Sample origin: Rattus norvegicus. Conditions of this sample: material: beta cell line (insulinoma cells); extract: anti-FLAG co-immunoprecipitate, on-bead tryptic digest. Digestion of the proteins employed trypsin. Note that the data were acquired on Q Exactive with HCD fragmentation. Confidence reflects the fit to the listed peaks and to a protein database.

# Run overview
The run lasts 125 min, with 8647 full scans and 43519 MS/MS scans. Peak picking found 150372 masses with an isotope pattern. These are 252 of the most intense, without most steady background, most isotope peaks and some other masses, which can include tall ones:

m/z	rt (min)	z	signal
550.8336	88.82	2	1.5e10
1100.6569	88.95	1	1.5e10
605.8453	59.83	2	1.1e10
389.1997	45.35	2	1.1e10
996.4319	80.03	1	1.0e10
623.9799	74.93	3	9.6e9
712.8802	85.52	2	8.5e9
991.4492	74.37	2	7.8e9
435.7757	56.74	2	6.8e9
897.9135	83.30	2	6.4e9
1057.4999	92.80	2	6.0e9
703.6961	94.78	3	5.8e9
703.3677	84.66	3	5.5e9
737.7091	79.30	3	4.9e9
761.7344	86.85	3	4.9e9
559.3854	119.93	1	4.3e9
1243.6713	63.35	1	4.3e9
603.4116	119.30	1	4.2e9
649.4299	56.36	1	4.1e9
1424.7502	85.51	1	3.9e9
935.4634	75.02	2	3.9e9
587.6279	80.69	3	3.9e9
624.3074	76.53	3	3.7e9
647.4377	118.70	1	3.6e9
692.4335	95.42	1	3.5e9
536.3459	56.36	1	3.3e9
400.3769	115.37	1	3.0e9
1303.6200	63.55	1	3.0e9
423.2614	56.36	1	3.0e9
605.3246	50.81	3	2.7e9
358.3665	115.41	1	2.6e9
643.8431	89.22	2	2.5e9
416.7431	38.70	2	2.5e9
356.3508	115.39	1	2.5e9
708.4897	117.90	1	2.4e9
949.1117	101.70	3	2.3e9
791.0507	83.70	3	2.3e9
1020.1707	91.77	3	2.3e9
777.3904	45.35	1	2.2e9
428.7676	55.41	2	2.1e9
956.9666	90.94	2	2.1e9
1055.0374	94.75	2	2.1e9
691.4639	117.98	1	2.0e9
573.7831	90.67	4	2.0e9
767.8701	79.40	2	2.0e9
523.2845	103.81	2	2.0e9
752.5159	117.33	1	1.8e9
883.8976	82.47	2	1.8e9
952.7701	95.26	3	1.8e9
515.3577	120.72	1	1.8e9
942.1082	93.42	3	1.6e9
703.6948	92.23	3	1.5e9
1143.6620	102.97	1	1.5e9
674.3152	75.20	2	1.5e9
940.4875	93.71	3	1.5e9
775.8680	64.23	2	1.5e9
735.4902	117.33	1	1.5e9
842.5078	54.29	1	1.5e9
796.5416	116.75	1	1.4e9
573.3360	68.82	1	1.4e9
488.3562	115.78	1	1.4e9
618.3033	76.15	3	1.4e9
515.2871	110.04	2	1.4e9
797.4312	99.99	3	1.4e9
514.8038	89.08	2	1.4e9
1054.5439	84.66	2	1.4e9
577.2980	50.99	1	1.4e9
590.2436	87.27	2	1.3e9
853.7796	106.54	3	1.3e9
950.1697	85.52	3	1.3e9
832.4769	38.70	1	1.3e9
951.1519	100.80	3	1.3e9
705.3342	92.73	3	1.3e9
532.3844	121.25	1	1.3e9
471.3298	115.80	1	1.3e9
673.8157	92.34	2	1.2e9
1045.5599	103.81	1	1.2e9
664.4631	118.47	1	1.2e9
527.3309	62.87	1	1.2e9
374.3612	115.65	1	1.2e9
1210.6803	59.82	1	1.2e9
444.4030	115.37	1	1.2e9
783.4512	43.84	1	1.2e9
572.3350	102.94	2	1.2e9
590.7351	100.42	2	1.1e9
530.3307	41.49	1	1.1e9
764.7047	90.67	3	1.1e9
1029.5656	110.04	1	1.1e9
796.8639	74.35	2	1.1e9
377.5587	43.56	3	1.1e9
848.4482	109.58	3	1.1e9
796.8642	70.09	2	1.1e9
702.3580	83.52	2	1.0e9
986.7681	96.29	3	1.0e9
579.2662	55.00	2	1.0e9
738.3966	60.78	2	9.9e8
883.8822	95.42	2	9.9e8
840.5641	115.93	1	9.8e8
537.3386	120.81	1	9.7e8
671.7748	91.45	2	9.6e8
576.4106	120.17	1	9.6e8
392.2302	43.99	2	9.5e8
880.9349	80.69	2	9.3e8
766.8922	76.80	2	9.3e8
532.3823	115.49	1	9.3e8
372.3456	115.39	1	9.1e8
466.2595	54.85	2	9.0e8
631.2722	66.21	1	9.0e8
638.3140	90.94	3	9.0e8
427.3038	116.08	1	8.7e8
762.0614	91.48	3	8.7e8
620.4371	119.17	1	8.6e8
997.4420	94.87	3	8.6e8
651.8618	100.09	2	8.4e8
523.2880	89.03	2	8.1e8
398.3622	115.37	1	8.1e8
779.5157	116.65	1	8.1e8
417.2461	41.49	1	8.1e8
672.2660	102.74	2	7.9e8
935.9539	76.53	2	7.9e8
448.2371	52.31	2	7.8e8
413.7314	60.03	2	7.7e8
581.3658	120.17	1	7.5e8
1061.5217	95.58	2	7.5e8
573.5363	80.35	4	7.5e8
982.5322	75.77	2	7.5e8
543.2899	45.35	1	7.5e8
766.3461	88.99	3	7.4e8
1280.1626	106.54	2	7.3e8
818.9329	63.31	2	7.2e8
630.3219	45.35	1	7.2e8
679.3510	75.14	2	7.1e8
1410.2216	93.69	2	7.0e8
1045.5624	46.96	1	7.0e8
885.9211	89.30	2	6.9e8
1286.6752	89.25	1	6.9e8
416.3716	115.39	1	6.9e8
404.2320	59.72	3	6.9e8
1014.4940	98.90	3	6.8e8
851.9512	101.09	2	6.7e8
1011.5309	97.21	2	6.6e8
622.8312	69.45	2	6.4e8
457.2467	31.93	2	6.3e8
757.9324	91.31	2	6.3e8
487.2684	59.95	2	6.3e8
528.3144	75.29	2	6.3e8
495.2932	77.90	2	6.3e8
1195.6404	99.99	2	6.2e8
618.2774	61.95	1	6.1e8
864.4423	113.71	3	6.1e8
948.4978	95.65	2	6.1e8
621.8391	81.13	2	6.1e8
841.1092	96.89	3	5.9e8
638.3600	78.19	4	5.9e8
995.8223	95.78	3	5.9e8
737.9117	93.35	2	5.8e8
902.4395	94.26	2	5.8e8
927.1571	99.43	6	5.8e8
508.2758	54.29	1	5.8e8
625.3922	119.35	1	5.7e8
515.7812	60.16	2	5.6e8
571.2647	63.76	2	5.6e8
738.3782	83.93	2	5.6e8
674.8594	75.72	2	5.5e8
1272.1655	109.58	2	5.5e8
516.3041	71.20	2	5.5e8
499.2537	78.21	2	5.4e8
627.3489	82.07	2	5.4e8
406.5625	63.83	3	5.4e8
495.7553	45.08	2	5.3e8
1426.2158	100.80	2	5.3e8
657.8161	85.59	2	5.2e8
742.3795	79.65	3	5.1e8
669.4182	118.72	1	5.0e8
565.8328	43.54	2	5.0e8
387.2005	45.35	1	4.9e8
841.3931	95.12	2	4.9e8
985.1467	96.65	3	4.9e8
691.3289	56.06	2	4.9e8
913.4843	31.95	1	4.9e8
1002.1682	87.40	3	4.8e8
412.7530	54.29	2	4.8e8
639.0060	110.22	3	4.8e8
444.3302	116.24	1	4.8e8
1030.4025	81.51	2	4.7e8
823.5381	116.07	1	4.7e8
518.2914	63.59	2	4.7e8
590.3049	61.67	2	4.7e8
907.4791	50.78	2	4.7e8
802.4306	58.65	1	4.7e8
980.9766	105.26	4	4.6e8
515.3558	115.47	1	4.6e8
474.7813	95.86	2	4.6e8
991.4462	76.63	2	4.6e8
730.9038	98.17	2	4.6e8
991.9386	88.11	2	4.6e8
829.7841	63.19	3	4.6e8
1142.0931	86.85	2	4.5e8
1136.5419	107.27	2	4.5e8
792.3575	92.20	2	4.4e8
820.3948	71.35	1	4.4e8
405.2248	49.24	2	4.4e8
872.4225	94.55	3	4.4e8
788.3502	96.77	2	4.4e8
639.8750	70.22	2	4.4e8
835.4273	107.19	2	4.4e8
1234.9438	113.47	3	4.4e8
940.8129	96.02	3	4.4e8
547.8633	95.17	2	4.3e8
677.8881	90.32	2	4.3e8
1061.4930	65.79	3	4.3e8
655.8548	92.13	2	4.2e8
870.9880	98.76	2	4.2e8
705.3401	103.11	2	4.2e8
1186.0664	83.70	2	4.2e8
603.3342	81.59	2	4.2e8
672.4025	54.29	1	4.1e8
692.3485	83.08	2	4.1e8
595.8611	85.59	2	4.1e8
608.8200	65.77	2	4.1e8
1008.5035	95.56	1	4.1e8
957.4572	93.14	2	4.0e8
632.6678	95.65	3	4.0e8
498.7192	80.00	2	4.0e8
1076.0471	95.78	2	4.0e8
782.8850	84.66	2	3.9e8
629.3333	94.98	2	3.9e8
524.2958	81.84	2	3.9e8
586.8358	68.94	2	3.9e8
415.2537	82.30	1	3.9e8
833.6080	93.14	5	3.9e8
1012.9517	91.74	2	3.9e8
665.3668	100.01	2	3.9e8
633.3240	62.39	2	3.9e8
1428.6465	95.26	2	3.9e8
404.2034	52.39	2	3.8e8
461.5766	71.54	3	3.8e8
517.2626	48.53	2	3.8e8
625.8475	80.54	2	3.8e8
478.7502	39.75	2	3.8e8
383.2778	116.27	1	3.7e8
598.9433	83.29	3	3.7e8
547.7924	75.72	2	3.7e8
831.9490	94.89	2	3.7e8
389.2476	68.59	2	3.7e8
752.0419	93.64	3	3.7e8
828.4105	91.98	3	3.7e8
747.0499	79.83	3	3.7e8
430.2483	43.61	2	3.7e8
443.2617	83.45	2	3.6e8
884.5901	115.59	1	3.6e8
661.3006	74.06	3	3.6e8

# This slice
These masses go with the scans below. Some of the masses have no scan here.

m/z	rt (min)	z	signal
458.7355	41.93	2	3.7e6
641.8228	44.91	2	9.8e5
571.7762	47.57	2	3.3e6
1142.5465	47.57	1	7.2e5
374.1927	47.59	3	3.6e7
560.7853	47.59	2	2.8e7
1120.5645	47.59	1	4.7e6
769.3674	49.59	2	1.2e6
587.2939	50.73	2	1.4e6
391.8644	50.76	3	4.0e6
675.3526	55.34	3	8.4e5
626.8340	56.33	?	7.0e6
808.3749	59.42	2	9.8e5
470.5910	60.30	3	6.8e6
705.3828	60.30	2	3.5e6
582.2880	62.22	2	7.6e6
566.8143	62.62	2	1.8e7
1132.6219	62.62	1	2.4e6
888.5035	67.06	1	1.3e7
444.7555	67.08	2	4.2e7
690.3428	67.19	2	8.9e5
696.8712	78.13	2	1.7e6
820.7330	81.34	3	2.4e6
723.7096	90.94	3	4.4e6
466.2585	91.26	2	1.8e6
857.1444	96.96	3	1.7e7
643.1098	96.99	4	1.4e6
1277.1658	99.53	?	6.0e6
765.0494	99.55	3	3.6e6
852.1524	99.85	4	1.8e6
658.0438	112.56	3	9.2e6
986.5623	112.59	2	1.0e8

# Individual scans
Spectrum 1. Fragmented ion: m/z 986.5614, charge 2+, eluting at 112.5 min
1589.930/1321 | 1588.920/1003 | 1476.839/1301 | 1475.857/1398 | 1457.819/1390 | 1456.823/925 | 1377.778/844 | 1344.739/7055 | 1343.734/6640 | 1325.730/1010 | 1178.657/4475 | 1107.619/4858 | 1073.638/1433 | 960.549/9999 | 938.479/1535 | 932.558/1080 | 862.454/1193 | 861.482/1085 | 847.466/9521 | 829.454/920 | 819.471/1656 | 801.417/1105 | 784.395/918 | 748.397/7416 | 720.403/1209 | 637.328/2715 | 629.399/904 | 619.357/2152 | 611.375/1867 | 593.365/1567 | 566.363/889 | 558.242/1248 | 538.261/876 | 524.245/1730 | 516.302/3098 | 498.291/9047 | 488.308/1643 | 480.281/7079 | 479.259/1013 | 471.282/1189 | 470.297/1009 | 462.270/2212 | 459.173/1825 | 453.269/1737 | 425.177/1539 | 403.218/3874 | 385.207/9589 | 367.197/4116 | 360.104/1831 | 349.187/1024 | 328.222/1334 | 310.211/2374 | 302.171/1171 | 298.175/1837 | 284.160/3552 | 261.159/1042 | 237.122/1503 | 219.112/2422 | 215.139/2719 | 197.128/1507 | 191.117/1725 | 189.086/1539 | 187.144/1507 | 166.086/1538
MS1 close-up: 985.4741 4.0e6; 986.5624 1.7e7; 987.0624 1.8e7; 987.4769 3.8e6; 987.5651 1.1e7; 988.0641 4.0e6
Proposed peptide: STLTLIPLLGTHEVIFAF, 99%
Fragment ions: 166.086 -> y1, 237.122 -> y2, 862.454 -> y7, 1343.734 -> y12, 1456.823 -> y13, 189.086 -> b2, 302.171 -> b3, 403.218 -> b4, 516.302 -> b5, 1475.857 -> b14, 1588.920 -> b15, 219.112 -> y2-18, 1325.730 -> y12-18, 284.160 -> b3-18, 385.207 -> b4-18, 498.291 -> b5-18, 611.375 -> b6-18, 1457.819 -> b14-18, 488.308 -> a5, 310.211 -> LTL-18 internal, 328.222 -> LTL internal, 425.177 -> GTHE internal, 479.259 -> HEVI internal, 619.357 -> PLLGTH internal, 1344.739 -> y12+i, 1589.930 -> b15+i

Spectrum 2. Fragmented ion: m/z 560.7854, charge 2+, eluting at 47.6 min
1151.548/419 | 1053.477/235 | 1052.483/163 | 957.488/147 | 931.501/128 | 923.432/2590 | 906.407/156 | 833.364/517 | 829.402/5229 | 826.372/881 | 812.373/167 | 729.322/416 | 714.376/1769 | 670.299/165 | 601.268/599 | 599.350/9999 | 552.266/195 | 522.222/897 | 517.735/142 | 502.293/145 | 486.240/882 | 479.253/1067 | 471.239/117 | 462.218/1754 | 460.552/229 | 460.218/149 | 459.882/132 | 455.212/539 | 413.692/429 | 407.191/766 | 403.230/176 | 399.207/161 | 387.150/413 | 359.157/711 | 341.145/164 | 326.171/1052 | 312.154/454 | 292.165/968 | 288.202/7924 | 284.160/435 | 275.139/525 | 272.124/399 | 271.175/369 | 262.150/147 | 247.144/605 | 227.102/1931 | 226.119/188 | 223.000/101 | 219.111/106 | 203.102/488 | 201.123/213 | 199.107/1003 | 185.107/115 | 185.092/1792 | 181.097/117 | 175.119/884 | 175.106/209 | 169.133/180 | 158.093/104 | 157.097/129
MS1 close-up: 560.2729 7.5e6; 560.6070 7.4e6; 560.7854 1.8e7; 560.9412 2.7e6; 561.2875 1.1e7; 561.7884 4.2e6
Proposed peptide: YKDDPVDLR, 99%
Fragment ions: 175.119 -> y1, 288.202 -> y2, 403.230 -> y3, 502.293 -> y4, 599.350 -> y5, 714.376 -> y6, 829.402 -> y7, 479.253 -> y8^2, 292.165 -> b2, 407.191 -> b3, 522.222 -> b4, 833.364 -> b7, 158.093 -> y1-17, 271.175 -> y2-17, 812.373 -> y7-17, 275.139 -> b2-17, 552.266 -> p-17^2, 312.154 -> DPV internal, 359.157 -> KDD internal
Apparently also in the isolation window: TTVPEVEPPQDSHSR, 3+, precursor 560.27. Ions: 203.102 -> b2, 262.150 -> y2, 399.207 -> y3, 486.240 -> y4, 601.268 -> y5, 729.322 -> y6, 923.432 -> y8, 1151.548 -> y10

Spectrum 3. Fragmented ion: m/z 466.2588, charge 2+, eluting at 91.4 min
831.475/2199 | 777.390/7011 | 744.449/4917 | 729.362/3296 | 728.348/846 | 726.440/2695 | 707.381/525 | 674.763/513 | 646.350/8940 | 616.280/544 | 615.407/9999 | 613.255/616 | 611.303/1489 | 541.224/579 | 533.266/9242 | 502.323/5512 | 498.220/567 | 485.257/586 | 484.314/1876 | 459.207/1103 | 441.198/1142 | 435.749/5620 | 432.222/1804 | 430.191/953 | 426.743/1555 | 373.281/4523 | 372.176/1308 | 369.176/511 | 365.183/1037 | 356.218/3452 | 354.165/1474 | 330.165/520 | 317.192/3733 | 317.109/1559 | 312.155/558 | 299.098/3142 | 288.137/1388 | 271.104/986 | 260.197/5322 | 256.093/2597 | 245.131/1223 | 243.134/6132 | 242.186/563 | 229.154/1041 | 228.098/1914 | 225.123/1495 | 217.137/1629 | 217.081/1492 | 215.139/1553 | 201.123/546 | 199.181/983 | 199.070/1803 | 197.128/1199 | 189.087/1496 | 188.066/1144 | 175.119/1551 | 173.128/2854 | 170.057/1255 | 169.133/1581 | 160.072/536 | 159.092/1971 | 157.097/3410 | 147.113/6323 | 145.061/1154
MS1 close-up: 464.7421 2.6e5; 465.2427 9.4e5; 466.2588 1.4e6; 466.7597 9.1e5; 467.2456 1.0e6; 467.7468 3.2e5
Proposed peptide: [Carbamyl]-GSELELLK, 85%
Fragment ions: 147.113 -> y1, 260.197 -> y2, 373.281 -> y3, 502.323 -> y4, 615.407 -> y5, 744.449 -> y6, 831.475 -> y7, 188.066 -> b2, 317.109 -> b3, 430.191 -> b4, 242.186 -> y2-18, 484.314 -> y4-18, 726.440 -> y6-18, 170.057 -> b2-18, 299.098 -> b3-18, 541.224 -> b5-18, 160.072 -> a2, 312.155 -> SEL-18 internal, 330.165 -> SEL internal, 354.165 -> ELE-18 internal, 356.218 -> LEL internal, 372.176 -> ELE internal, 459.207 -> SELE internal, 485.257 -> ELEL internal

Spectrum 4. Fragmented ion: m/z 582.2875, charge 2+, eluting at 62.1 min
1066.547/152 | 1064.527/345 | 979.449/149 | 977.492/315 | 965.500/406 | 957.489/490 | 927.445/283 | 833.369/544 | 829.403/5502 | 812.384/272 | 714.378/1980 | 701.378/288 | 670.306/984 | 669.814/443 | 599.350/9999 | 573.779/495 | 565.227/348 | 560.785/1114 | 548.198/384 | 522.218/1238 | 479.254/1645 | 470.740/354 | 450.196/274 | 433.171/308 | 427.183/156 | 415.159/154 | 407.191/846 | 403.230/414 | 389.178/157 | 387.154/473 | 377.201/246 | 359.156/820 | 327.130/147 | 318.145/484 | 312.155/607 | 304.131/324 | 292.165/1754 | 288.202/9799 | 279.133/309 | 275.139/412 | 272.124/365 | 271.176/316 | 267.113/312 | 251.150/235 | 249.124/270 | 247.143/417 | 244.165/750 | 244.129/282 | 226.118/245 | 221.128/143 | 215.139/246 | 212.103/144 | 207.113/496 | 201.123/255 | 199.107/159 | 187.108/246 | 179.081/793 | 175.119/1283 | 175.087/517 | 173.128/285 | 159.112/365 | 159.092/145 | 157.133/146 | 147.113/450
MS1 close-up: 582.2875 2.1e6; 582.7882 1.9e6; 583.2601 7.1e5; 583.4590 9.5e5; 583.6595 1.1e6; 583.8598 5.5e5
Relative to scan 2, the neutral mass is about 43.00 Da heavier. Recurring here: that scan's y1, y2, y3, y5, y6, y7 and y8^2. Shifted by that mass: scan 2's b3 to 450.196, b4 to 565.227.
Proposed peptide: [Carbamyl]-YKDDPVDLR, 85%
Fragment ions: 175.119 -> y1, 288.202 -> y2, 403.230 -> y3, 599.350 -> y5, 714.378 -> y6, 829.403 -> y7, 479.254 -> y8^2, 450.196 -> b3, 565.227 -> b4, 271.176 -> y2-17, 812.384 -> y7-17, 470.740 -> y8-17^2, 318.145 -> b2-17, 433.171 -> b3-17, 548.198 -> b4-17, 179.081 -> a1, 573.779 -> p-17^2, 244.129 -> KD internal, 312.155 -> DPV internal, 359.156 -> KDD internal, 427.183 -> DDPV internal

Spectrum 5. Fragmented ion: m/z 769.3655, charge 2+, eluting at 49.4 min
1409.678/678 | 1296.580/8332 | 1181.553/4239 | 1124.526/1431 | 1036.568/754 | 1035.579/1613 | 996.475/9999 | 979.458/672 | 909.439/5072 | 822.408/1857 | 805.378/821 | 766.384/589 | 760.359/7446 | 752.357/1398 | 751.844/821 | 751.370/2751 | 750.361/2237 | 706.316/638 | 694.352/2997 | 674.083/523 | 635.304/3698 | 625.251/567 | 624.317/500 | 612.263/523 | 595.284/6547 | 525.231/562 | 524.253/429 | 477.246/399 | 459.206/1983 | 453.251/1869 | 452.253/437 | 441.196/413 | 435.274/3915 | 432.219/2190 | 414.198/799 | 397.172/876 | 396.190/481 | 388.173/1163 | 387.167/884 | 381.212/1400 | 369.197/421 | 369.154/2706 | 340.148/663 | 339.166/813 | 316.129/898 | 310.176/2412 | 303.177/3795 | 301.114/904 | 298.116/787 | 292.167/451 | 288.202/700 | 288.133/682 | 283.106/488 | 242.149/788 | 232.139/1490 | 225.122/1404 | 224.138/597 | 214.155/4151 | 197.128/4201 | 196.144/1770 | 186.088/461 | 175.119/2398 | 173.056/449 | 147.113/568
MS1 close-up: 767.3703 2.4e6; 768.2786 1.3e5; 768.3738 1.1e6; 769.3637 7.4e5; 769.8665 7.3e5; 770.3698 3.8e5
Proposed peptide: QLDGQSSQVYEAGR, 99%
Fragment ions: 175.119 -> y1, 232.139 -> y2, 303.177 -> y3, 432.219 -> y4, 595.284 -> y5, 694.352 -> y6, 822.408 -> y7, 909.439 -> y8, 996.475 -> y9, 1124.526 -> y10, 1181.553 -> y11, 1296.580 -> y12, 242.149 -> b2, 414.198 -> b4, 805.378 -> y7-17, 224.138 -> b2-18, 225.122 -> b2-17, 339.166 -> b3-18, 340.148 -> b3-17, 396.190 -> b4-18, 397.172 -> b4-17, 525.231 -> b5-17, 612.263 -> b6-17, 214.155 -> a2, 760.359 -> p-18^2, 173.056 -> DG internal, 186.088 -> GQ internal, 301.114 -> DGQ internal

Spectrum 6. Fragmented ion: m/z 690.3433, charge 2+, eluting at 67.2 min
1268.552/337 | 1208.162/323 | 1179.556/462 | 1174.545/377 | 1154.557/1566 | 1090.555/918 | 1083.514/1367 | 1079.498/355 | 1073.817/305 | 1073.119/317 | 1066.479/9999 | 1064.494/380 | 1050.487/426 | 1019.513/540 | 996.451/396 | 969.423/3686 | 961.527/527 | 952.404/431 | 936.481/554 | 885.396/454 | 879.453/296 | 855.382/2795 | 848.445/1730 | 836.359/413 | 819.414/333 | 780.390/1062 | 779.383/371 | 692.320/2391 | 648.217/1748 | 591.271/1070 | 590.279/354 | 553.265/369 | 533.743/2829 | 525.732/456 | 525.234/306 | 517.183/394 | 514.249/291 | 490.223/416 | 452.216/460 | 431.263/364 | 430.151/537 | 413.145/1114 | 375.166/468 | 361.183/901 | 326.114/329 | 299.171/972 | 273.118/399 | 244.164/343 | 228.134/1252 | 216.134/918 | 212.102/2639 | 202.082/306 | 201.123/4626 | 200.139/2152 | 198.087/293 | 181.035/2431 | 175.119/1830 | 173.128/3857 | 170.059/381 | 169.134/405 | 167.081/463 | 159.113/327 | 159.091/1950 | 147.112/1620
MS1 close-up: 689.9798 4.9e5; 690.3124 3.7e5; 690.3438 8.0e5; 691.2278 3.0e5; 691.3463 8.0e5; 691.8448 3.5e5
Proposed peptide: SLLPNYTTEGER, 99%
Fragment ions: 175.119 -> y1, 361.183 -> y3, 490.223 -> y4, 591.271 -> y5, 692.320 -> y6, 855.382 -> y7, 969.423 -> y8, 1066.479 -> y9, 533.743 -> y9^2, 1179.556 -> y10, 590.279 -> y10^2, 201.123 -> b2, 952.404 -> y8-17, 525.234 -> y9-17^2, 173.128 -> a2, 212.102 -> PN internal, 375.166 -> PNY internal

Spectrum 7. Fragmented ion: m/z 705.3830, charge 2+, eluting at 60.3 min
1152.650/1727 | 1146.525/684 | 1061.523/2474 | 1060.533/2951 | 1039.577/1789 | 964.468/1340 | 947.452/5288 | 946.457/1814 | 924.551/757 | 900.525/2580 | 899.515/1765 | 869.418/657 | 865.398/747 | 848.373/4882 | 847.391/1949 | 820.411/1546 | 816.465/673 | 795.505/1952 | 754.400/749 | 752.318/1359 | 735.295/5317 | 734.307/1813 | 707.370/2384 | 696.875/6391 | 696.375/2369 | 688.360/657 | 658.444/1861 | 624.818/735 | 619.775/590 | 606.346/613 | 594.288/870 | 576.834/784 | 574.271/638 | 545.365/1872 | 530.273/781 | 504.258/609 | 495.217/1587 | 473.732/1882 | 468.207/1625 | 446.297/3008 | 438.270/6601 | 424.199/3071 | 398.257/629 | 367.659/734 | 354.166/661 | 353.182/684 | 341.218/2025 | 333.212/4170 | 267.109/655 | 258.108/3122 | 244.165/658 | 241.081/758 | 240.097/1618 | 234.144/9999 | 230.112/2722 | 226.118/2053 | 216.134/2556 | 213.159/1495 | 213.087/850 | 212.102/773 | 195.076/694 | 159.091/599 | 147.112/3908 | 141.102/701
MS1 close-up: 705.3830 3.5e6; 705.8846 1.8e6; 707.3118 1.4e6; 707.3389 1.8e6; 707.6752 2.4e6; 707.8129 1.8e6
Proposed peptide: QELDEHIVIVSK, 99%
Fragment ions: 147.112 -> y1, 234.144 -> y2, 333.212 -> y3, 446.297 -> y4, 545.365 -> y5, 658.444 -> y6, 795.505 -> y7, 398.257 -> y7^2, 924.551 -> y8, 1039.577 -> y9, 1152.650 -> y10, 576.834 -> y10^2, 258.108 -> b2, 752.318 -> b6, 865.398 -> b7, 964.468 -> b8, 216.134 -> y2-18, 240.097 -> b2-18, 241.081 -> b2-17, 353.182 -> b3-18, 354.166 -> b3-17, 468.207 -> b4-18, 734.307 -> b6-18, 735.295 -> b6-17, 367.659 -> b6-18^2, 847.391 -> b7-18, 848.373 -> b7-17, 424.199 -> b7-18^2, 946.457 -> b8-18, 947.452 -> b8-17, 473.732 -> b8-18^2, 1060.533 -> b9-17, 530.273 -> b9-18^2, 230.112 -> a2, 696.375 -> p-18^2, 696.875 -> p-17^2, 213.159 -> IV internal, 267.109 -> EH internal, 495.217 -> LDEH internal

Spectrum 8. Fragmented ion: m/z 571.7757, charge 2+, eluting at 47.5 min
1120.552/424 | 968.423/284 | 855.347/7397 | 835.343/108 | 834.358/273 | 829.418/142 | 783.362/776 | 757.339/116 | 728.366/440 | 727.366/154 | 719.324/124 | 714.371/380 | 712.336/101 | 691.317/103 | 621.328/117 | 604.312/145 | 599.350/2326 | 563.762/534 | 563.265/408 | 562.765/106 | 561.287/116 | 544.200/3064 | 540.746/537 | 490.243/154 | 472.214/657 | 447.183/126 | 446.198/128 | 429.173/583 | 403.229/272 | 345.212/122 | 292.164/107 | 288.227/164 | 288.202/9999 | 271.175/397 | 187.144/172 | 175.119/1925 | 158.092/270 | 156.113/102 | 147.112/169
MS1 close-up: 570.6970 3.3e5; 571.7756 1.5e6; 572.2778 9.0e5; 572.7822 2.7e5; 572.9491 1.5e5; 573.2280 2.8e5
Compared with scan 2, this peptide measures about 21.98 Da heavier. The peaks in common include that scan's b2, y1, y2, y3, y5 and y6. Moved by the same mass, divided by the ion's charge: that scan's b3 to 429.173, b4 to 544.200, b7 to 855.347, y8^2 to 490.243.
Proposed peptide: YKDDPVDLR + a sodium ion in place of a proton (+21.982 Da) (site open), 90%
Fragment ions: 175.119 -> y1, 288.202 -> y2, 403.229 -> y3, 599.350 -> y5, 714.371 -> y6, 490.243 -> y8^2, 292.164 -> b2, 429.173 -> b3, 544.200 -> b4, 855.347 -> b7, 968.423 -> b8, 158.092 -> y1-17, 271.175 -> y2-17, 834.358 -> y7-17, 562.765 -> p-18^2, 563.265 -> p-17^2, 563.762 -> p-17^2+i

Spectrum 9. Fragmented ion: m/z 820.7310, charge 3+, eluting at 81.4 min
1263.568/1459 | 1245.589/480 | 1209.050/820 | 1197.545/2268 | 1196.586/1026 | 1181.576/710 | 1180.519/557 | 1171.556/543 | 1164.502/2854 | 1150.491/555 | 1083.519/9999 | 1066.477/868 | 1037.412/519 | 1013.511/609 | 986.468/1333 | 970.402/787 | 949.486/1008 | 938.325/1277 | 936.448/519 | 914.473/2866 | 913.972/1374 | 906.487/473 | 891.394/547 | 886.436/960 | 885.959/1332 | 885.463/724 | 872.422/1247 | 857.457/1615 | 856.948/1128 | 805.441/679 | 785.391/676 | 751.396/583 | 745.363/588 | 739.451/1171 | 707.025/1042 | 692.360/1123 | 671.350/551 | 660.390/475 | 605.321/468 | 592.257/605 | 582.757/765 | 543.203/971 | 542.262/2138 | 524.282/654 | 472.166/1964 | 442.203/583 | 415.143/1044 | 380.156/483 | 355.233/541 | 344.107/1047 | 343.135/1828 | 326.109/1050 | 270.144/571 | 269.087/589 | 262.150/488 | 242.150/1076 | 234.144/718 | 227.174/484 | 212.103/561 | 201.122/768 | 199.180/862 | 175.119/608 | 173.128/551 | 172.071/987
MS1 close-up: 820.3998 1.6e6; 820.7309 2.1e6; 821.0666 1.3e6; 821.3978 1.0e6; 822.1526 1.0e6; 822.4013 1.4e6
Proposed peptide: IIDKEGDDYDVLPNSNFYVSR at M+1, 99%
Fragment ions: 175.119 -> y1, 262.150 -> y2, 524.282 -> y4, 671.350 -> y5, 785.391 -> y6, 872.422 -> y7, 986.468 -> y8, 1083.519 -> y9, 542.262 -> y9^2, 227.174 -> b2, 1164.502 -> b10, 582.757 -> b10^2, 1263.568 -> b11, 199.180 -> a2

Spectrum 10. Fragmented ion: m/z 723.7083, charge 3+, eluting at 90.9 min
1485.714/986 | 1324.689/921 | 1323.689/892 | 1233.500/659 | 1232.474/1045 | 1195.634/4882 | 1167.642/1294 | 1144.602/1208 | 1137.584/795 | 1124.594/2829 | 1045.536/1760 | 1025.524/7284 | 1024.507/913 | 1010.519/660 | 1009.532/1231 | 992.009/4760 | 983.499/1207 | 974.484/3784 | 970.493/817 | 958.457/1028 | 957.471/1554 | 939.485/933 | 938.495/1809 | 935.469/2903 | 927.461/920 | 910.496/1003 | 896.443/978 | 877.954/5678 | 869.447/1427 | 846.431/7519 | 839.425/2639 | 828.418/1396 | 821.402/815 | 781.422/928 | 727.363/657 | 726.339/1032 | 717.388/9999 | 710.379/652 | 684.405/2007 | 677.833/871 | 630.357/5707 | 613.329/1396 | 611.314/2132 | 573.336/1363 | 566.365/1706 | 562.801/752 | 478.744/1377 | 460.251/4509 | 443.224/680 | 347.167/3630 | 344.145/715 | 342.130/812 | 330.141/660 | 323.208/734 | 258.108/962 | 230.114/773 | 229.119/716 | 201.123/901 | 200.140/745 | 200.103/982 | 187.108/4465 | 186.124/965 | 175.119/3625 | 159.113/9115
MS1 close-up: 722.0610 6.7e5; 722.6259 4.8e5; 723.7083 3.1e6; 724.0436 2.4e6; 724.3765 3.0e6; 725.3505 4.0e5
Proposed peptide: SVIDLRPEDVAQESGILGDR, 99%
Fragment ions: 175.119 -> y1, 347.167 -> y3, 460.251 -> y4, 573.336 -> y5, 630.357 -> y6, 717.388 -> y7, 846.431 -> y8, 974.484 -> y9, 1045.536 -> y10, 1144.602 -> y11, 1485.714 -> y14, 877.954 -> y16^2, 935.469 -> y17^2, 992.009 -> y18^2, 187.108 -> b2, 684.405 -> b6, 910.496 -> b8, 1025.524 -> b9, 1124.594 -> b10, 562.801 -> b10^2, 1195.634 -> b11, 1323.689 -> b12, 330.141 -> y3-17, 443.224 -> y4-17, 613.329 -> y6-17, 828.418 -> y8-18, 957.471 -> y9-17, 478.744 -> y9-18^2, 869.447 -> y16-17^2, 983.499 -> y18-17^2, 159.113 -> a2, 1167.642 -> a11, 200.103 -> AQ internal, 201.123 -> ID-28 internal, 229.119 -> ID internal, 230.114 -> QE-28 internal, 258.108 -> QE internal, 342.130 -> PED internal, 344.145 -> EDV internal, 1324.689 -> b12+i

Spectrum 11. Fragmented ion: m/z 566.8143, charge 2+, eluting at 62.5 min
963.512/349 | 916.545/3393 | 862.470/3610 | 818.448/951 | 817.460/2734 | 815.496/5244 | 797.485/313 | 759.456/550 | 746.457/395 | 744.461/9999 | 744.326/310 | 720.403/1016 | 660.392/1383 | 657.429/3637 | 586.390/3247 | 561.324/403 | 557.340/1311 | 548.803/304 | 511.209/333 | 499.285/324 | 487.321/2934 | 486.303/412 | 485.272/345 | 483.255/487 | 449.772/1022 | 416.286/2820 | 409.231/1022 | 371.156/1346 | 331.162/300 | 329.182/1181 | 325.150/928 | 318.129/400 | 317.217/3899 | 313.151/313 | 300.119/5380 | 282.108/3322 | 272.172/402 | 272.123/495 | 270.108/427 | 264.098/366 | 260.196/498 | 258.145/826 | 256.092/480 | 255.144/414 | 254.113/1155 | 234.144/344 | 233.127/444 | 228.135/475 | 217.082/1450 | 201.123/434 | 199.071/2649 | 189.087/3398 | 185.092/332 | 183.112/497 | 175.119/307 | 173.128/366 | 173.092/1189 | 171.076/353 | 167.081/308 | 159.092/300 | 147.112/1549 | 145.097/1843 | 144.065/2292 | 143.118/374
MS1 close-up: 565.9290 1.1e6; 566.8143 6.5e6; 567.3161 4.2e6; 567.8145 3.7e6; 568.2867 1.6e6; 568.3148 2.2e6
Proposed peptide: DTTASAVAVGLK, 99%
Fragment ions: 147.112 -> y1, 260.196 -> y2, 317.217 -> y3, 416.286 -> y4, 487.321 -> y5, 586.390 -> y6, 657.429 -> y7, 744.461 -> y8, 815.496 -> y9, 916.545 -> y10, 217.082 -> b2, 318.129 -> b3, 797.485 -> y9-18, 449.772 -> y10-18^2, 199.071 -> b2-18, 300.119 -> b3-18, 371.156 -> b4-18, 189.087 -> a2, 145.097 -> TA-28 internal, 173.092 -> TA internal, 228.135 -> AVG internal, 258.145 -> SAV internal, 329.182 -> ASAV internal, 331.162 -> TASA internal

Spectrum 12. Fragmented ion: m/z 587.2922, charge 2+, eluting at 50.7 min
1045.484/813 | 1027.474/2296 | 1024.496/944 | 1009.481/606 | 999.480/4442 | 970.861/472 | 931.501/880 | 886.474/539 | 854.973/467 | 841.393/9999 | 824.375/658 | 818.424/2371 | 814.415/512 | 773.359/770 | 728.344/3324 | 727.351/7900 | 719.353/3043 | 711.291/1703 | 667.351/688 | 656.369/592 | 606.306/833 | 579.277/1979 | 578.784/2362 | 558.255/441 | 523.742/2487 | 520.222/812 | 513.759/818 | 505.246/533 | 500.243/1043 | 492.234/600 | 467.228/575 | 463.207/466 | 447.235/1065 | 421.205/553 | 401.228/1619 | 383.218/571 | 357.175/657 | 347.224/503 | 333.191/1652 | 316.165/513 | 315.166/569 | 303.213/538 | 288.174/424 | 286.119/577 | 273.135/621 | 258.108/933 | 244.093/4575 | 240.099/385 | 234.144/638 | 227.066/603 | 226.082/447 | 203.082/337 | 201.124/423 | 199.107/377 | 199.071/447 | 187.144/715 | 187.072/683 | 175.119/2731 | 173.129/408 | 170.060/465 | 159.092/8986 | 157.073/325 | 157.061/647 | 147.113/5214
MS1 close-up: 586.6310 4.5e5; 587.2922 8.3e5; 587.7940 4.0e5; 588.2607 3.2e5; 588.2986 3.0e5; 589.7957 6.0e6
Proposed peptide: FPRPNDNWK, 95%
Fragment ions: 147.113 -> y1, 333.191 -> y2, 447.235 -> y3, 773.359 -> y6, 513.759 -> y8^2, 401.228 -> b3, 727.351 -> b6, 841.393 -> b7, 421.205 -> b7^2, 1027.474 -> b8, 316.165 -> y2-17, 505.246 -> y8-17^2, 383.218 -> b3-18, 824.375 -> b7-17, 999.480 -> a8, 578.784 -> p-17^2, 159.092 -> Imm-W

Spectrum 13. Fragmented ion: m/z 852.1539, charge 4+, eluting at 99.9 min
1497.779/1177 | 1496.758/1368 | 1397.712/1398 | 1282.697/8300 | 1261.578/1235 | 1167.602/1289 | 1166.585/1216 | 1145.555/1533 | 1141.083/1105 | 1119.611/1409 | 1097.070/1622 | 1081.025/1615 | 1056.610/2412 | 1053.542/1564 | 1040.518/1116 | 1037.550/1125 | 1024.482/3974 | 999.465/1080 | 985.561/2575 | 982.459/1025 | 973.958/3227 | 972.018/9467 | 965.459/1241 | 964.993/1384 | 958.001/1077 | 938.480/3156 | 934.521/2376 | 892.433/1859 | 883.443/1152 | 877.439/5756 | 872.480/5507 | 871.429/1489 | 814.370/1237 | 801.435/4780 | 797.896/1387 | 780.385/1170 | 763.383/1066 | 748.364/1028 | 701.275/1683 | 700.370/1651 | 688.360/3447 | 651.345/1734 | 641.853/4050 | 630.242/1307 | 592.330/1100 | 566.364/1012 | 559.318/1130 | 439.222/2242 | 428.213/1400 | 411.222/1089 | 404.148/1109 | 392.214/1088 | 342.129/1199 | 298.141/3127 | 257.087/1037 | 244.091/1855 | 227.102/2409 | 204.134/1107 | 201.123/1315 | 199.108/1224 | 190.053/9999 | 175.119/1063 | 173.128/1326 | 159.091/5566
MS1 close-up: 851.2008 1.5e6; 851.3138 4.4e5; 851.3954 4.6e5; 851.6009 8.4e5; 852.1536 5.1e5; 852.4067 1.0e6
Proposed peptide: ALNEIDAGVCEELTYEEIRDTYPEEYALR at M+1, 90%
Fragment ions: 175.119 -> y1, 651.345 -> y5, 780.385 -> y6, 877.439 -> y7, 439.222 -> y7^2, 763.383 -> y12^2, 892.433 -> y14^2, 973.958 -> y15^2, 1024.482 -> y16^2, 1081.025 -> y17^2, 1145.555 -> y18^2, 1261.578 -> y20^2, 428.213 -> b4, 883.443 -> b9, 244.091 -> DAG internal

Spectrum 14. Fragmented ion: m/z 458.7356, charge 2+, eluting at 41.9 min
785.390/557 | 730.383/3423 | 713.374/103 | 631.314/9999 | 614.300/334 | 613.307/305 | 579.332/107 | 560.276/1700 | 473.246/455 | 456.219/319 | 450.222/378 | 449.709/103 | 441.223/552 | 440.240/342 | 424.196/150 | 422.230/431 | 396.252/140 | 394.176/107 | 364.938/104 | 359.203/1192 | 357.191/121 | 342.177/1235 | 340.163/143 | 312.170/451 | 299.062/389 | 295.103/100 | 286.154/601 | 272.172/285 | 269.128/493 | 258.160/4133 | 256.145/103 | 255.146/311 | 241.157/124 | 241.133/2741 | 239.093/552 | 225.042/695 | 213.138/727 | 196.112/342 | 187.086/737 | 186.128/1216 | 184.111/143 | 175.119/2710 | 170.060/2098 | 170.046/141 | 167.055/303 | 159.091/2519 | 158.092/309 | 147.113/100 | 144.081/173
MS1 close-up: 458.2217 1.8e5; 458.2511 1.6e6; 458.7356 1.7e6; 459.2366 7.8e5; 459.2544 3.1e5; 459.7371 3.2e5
Proposed peptide: RQ[Deamidated]AQQER, 75%
Fragment ions: 175.119 -> y1, 560.276 -> y4, 631.314 -> y5, 286.154 -> b2, 357.191 -> b3, 613.307 -> b5, 158.092 -> y1-17, 614.300 -> y5-17, 269.128 -> b2-17, 340.163 -> b3-17, 258.160 -> a2, 450.222 -> p-17^2

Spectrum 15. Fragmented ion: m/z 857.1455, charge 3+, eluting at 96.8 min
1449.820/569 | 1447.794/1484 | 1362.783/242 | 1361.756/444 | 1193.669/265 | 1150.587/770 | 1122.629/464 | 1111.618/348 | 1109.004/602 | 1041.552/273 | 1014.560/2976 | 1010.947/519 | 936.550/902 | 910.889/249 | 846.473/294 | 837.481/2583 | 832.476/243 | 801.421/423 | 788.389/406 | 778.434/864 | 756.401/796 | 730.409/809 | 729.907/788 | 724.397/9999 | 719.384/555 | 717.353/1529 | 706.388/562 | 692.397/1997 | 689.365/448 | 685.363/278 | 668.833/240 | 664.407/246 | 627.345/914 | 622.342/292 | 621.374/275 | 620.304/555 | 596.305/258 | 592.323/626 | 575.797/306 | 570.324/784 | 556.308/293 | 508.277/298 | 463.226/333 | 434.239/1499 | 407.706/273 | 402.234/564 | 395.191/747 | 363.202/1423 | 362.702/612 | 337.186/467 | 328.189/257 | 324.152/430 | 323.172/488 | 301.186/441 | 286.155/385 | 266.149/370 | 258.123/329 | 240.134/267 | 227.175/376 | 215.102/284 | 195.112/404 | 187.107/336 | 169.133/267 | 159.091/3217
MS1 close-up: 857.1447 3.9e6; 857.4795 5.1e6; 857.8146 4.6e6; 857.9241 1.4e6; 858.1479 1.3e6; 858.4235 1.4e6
Proposed peptide: LLAPPEAPGPAPPPAAWVIPGPATGPK, 99%
Fragment ions: 301.186 -> y3, 402.234 -> y4, 570.324 -> y6, 627.345 -> y7, 724.397 -> y8, 362.702 -> y8^2, 837.481 -> y9, 936.550 -> y10, 1122.629 -> y11, 1193.669 -> y12, 1361.756 -> y14, 729.907 -> y15^2, 778.434 -> y16^2, 227.175 -> b2, 692.397 -> b7, 846.473 -> b9, 1014.560 -> b11, 1111.618 -> b12, 1447.794 -> b16, 706.388 -> y8-18, 664.407 -> a7, 195.112 -> PP internal, 240.134 -> PAA internal, 258.123 -> AW internal, 266.149 -> APP internal, 286.155 -> WV internal, 323.172 -> APGP internal, 324.152 -> PPE internal, 337.186 -> PPAA internal, 363.202 -> PAPP internal, 395.191 -> APPE internal, 434.239 -> PPPAA internal, 159.091 -> Imm-W, 730.409 -> y15^2+i

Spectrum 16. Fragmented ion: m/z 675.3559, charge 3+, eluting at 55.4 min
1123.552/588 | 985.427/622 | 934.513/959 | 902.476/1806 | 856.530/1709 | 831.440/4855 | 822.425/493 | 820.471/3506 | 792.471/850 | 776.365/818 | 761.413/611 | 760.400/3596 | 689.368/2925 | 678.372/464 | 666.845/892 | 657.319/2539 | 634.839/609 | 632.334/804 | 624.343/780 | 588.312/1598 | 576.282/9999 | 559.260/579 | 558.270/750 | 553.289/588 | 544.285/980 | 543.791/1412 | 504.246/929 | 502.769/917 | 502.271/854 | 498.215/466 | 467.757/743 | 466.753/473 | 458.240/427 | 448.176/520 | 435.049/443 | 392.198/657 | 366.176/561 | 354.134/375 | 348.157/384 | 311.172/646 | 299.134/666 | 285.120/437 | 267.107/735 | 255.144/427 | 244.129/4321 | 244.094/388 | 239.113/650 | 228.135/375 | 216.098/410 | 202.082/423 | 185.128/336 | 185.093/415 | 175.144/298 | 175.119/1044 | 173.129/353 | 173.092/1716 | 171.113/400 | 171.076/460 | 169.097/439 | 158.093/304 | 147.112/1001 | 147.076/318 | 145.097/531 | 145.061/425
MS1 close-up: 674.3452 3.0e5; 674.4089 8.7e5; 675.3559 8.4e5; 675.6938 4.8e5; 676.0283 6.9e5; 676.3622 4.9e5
Proposed peptide: ATPRPTPVNSTAAALPSNMK, 99%
Fragment ions: 147.112 -> y1, 392.198 -> y3, 576.282 -> y5, 689.368 -> y6, 760.400 -> y7, 831.440 -> y8, 902.476 -> y9, 502.271 -> y10^2, 173.092 -> b2, 624.343 -> b6, 820.471 -> b8, 934.513 -> b9, 467.757 -> b9^2, 558.270 -> y5-18, 559.260 -> y5-17, 502.769 -> b10-17^2, 553.289 -> b11-17^2, 588.312 -> b12-18^2, 145.097 -> a2, 792.471 -> a8, 185.093 -> PS internal, 185.128 -> AL internal, 202.082 -> NS internal, 244.129 -> TAA internal, 299.134 -> PSN internal, 311.172 -> PVN internal

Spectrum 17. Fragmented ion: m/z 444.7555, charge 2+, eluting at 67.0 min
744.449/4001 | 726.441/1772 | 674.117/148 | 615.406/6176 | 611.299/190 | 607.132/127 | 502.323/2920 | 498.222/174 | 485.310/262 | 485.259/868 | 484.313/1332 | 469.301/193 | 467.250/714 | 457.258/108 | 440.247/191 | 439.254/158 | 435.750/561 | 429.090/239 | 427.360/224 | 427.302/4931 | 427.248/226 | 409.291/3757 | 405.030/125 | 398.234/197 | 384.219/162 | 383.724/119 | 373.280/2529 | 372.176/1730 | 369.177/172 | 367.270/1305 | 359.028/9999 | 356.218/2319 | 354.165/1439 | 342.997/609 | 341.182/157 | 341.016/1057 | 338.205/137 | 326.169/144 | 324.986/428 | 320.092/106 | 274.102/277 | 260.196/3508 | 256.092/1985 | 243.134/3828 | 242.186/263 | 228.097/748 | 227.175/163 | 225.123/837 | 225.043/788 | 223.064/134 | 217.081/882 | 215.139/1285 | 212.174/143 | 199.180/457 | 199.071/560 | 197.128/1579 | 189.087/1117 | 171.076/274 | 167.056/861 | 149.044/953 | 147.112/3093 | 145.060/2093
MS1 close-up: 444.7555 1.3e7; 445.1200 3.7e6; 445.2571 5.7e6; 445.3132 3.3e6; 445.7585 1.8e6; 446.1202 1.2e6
Relative to scan 3, this peptide measures about 43.01 Da lighter. Shared peaks include that scan's y1, y2, y3, y4, y5 and y6. Shifted by that mass: scan 3's b2 to 145.060, b3 to 274.102.
Proposed peptide: GSELELLK, 99%
Fragment ions: 147.112 -> y1, 260.196 -> y2, 373.280 -> y3, 502.323 -> y4, 615.406 -> y5, 744.449 -> y6, 145.060 -> b2, 274.102 -> b3, 242.186 -> y2-18, 484.313 -> y4-18, 726.441 -> y6-18, 256.092 -> b3-18, 369.177 -> b4-18, 498.222 -> b5-18, 611.299 -> b6-18, 435.750 -> p-18^2, 338.205 -> LEL-18 internal, 354.165 -> ELE-18 internal, 356.218 -> LEL internal, 372.176 -> ELE internal, 469.301 -> LELL internal, 485.259 -> ELEL internal

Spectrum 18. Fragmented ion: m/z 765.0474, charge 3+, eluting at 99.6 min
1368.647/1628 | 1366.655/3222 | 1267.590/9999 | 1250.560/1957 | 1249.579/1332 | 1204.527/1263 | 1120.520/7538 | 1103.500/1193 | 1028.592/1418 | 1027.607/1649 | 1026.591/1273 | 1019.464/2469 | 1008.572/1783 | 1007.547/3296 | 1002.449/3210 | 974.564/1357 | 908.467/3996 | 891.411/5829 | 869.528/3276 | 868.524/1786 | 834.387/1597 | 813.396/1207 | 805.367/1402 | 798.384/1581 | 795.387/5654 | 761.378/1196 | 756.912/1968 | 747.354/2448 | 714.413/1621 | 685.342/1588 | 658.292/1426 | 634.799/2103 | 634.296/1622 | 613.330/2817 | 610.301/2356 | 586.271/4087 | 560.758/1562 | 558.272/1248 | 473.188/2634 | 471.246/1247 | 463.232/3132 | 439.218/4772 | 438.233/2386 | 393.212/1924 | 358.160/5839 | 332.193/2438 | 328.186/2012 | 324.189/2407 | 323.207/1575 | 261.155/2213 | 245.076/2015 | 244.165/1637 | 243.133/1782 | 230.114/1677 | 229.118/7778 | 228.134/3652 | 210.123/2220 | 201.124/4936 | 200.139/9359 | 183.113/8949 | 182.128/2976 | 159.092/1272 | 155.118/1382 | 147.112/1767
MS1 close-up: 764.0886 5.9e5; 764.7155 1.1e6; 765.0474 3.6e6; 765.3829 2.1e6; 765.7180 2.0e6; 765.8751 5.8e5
Proposed peptide: QVLDLEDLVFTQGSHFMANK at M+1, 90%
Fragment ions: 147.112 -> y1, 261.155 -> y2, 332.193 -> y3, 463.232 -> y4, 610.301 -> y5, 747.354 -> y6, 834.387 -> y7, 891.411 -> y8, 1019.464 -> y9, 1120.520 -> y10, 560.758 -> y10^2, 1267.590 -> y11, 634.296 -> y11^2, 1366.655 -> y12, 228.134 -> b2, 813.396 -> b7, 1002.449 -> y9-17, 1103.500 -> y10-17, 1249.579 -> y11-18, 1250.560 -> y11-17, 210.123 -> b2-18, 323.207 -> b3-18, 324.189 -> b3-17, 438.233 -> b4-18, 439.218 -> b4-17, 795.387 -> b7-18, 908.467 -> b8-18, 1007.547 -> b9-18, 200.139 -> a2, 201.124 -> LD-28 internal, 229.118 -> LD internal, 230.114 -> TQ internal, 243.133 -> LE internal, 245.076 -> ED internal, 328.186 -> VLD internal, 358.160 -> DLE internal, 471.246 -> LDLE internal, 473.188 -> DLED internal, 634.799 -> y11^2+i

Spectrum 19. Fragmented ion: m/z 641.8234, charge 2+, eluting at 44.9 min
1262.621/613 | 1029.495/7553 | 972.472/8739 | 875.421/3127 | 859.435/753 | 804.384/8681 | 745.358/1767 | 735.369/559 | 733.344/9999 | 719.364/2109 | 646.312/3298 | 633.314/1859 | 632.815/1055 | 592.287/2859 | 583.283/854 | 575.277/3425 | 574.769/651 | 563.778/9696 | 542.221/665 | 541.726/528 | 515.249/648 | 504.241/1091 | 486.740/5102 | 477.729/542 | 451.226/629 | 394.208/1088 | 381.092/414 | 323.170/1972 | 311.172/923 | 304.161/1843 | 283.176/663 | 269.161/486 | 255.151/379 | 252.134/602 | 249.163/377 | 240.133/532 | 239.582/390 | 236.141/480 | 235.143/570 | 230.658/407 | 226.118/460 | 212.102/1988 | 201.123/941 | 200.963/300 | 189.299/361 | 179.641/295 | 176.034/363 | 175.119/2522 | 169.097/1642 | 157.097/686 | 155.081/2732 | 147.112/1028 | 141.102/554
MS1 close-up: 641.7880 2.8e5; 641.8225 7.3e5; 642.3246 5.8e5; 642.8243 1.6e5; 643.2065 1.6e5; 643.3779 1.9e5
Proposed peptide: VGPGPAASAAAEER, 99%
Fragment ions: 175.119 -> y1, 304.161 -> y2, 504.241 -> y4, 575.277 -> y5, 646.312 -> y6, 733.344 -> y7, 804.384 -> y8, 875.421 -> y9, 972.472 -> y10, 486.740 -> y10^2, 1029.495 -> y11, 515.249 -> y11^2, 563.778 -> y12^2, 592.287 -> y13^2, 157.097 -> b2, 311.172 -> b4, 583.283 -> y13-18^2, 236.141 -> b3-18, 283.176 -> a4, 632.815 -> p-18^2, 633.314 -> p-17^2, 141.102 -> PA-28 internal, 155.081 -> GP internal, 169.097 -> PA internal, 212.102 -> GPG internal, 226.118 -> GPA internal, 240.133 -> PAA internal, 252.134 -> PGP internal, 323.170 -> PGPA internal, 394.208 -> PGPAA internal

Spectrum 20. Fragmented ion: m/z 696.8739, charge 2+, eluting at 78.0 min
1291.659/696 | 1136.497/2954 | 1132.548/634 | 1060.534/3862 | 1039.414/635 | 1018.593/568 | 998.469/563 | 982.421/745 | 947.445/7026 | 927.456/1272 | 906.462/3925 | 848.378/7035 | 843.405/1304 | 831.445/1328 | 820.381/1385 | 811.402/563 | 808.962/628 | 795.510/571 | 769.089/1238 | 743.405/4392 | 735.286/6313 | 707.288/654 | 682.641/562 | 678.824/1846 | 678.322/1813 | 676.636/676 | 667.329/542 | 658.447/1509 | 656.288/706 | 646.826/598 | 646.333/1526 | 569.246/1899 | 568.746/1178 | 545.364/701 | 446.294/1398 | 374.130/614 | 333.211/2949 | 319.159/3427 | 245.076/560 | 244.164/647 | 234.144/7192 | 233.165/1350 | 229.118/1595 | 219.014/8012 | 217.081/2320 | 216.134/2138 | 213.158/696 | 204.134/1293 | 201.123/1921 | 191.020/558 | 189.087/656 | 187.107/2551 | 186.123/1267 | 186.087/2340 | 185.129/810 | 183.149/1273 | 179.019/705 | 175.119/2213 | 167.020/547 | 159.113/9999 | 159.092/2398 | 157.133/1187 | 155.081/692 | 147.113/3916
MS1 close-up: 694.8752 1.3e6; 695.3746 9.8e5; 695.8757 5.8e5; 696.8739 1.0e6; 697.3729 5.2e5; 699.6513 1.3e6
Relative to scan 7, the neutral mass is about 17.02 Da lighter. Recurring here: scan 7's y1, y2, y3, y4, y5, y6 and y7. Moved by the same mass: scan 7's b6 to 735.286, b7 to 848.378, b8 to 947.445.
Proposed peptide: [Gln->pyro-Glu]-QELDEHIVIVSK, 99%
Fragment ions: 147.113 -> y1, 234.144 -> y2, 333.211 -> y3, 446.294 -> y4, 545.364 -> y5, 658.447 -> y6, 795.510 -> y7, 735.286 -> b6, 848.378 -> b7, 947.445 -> b8, 1060.534 -> b9, 216.134 -> y2-18, 820.381 -> a7

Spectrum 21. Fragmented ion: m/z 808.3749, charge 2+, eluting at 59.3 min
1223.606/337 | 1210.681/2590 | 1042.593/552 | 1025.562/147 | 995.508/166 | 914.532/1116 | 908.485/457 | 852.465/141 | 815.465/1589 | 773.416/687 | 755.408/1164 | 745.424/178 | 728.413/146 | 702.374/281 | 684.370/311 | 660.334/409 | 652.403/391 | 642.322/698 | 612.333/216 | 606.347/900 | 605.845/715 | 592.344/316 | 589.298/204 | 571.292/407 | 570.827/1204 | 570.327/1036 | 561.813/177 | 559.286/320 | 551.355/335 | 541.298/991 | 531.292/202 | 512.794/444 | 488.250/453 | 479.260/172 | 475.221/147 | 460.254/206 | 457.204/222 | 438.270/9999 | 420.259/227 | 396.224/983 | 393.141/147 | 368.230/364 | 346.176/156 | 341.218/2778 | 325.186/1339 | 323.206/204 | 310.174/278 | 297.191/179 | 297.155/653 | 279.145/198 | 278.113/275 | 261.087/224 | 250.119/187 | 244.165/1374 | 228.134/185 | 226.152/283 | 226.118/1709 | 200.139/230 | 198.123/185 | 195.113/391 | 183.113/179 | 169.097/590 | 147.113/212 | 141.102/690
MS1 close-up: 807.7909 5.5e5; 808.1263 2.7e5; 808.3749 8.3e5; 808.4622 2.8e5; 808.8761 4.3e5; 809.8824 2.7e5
Proposed peptide: NYDPMSPAGAAPPAEK, 90%
Fragment ions: 147.113 -> y1, 541.298 -> y5, 612.333 -> y6, 908.485 -> y10, 995.508 -> y11, 1223.606 -> y13, 278.113 -> b2, 393.141 -> b3, 261.087 -> b2-17, 250.119 -> a2

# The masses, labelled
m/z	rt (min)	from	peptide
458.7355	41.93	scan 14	RQ[Deamidated]AQQER (uncertain)
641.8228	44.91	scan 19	VGPGPAASAAAEER
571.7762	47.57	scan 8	YKDDPVDLR and a sodium ion in place of a proton (+21.982 Da), position not fixed by the fragments
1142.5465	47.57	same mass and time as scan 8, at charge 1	YKDDPVDLR, carrying a sodium ion in place of a proton (+21.982 Da) at an undetermined site
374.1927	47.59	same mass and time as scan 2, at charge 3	YKDDPVDLR
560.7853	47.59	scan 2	YKDDPVDLR
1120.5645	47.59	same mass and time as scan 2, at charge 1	YKDDPVDLR
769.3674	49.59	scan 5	QLDGQSSQVYEAGR
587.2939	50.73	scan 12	FPRPNDNWK
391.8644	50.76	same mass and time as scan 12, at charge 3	FPRPNDNWK
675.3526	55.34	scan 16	ATPRPTPVNSTAAALPSNMK
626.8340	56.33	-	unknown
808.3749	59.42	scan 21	NYDPMSPAGAAPPAEK
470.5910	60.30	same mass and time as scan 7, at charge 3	QELDEHIVIVSK
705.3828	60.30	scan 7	QELDEHIVIVSK
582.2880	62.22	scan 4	[Carbamyl]-YKDDPVDLR
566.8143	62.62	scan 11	DTTASAVAVGLK
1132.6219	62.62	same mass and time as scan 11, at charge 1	DTTASAVAVGLK
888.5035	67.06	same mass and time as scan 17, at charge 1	GSELELLK
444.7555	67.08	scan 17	GSELELLK
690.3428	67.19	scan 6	SLLPNYTTEGER
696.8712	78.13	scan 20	[Gln->pyro-Glu]-QELDEHIVIVSK
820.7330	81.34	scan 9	IIDKEGDDYDVLPNSNFYVSR at M+1
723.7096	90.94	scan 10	SVIDLRPEDVAQESGILGDR
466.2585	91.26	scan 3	[Carbamyl]-GSELELLK
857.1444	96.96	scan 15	LLAPPEAPGPAPPPAAWVIPGPATGPK
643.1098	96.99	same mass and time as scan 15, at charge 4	LLAPPEAPGPAPPPAAWVIPGPATGPK
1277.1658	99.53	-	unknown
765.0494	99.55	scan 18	QVLDLEDLVFTQGSHFMANK at M+1
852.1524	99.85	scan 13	ALNEIDAGVCEELTYEEIRDTYPEEYALR at M+1
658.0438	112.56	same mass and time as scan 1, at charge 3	STLTLIPLLGTHEVIFAF
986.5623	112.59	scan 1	STLTLIPLLGTHEVIFAF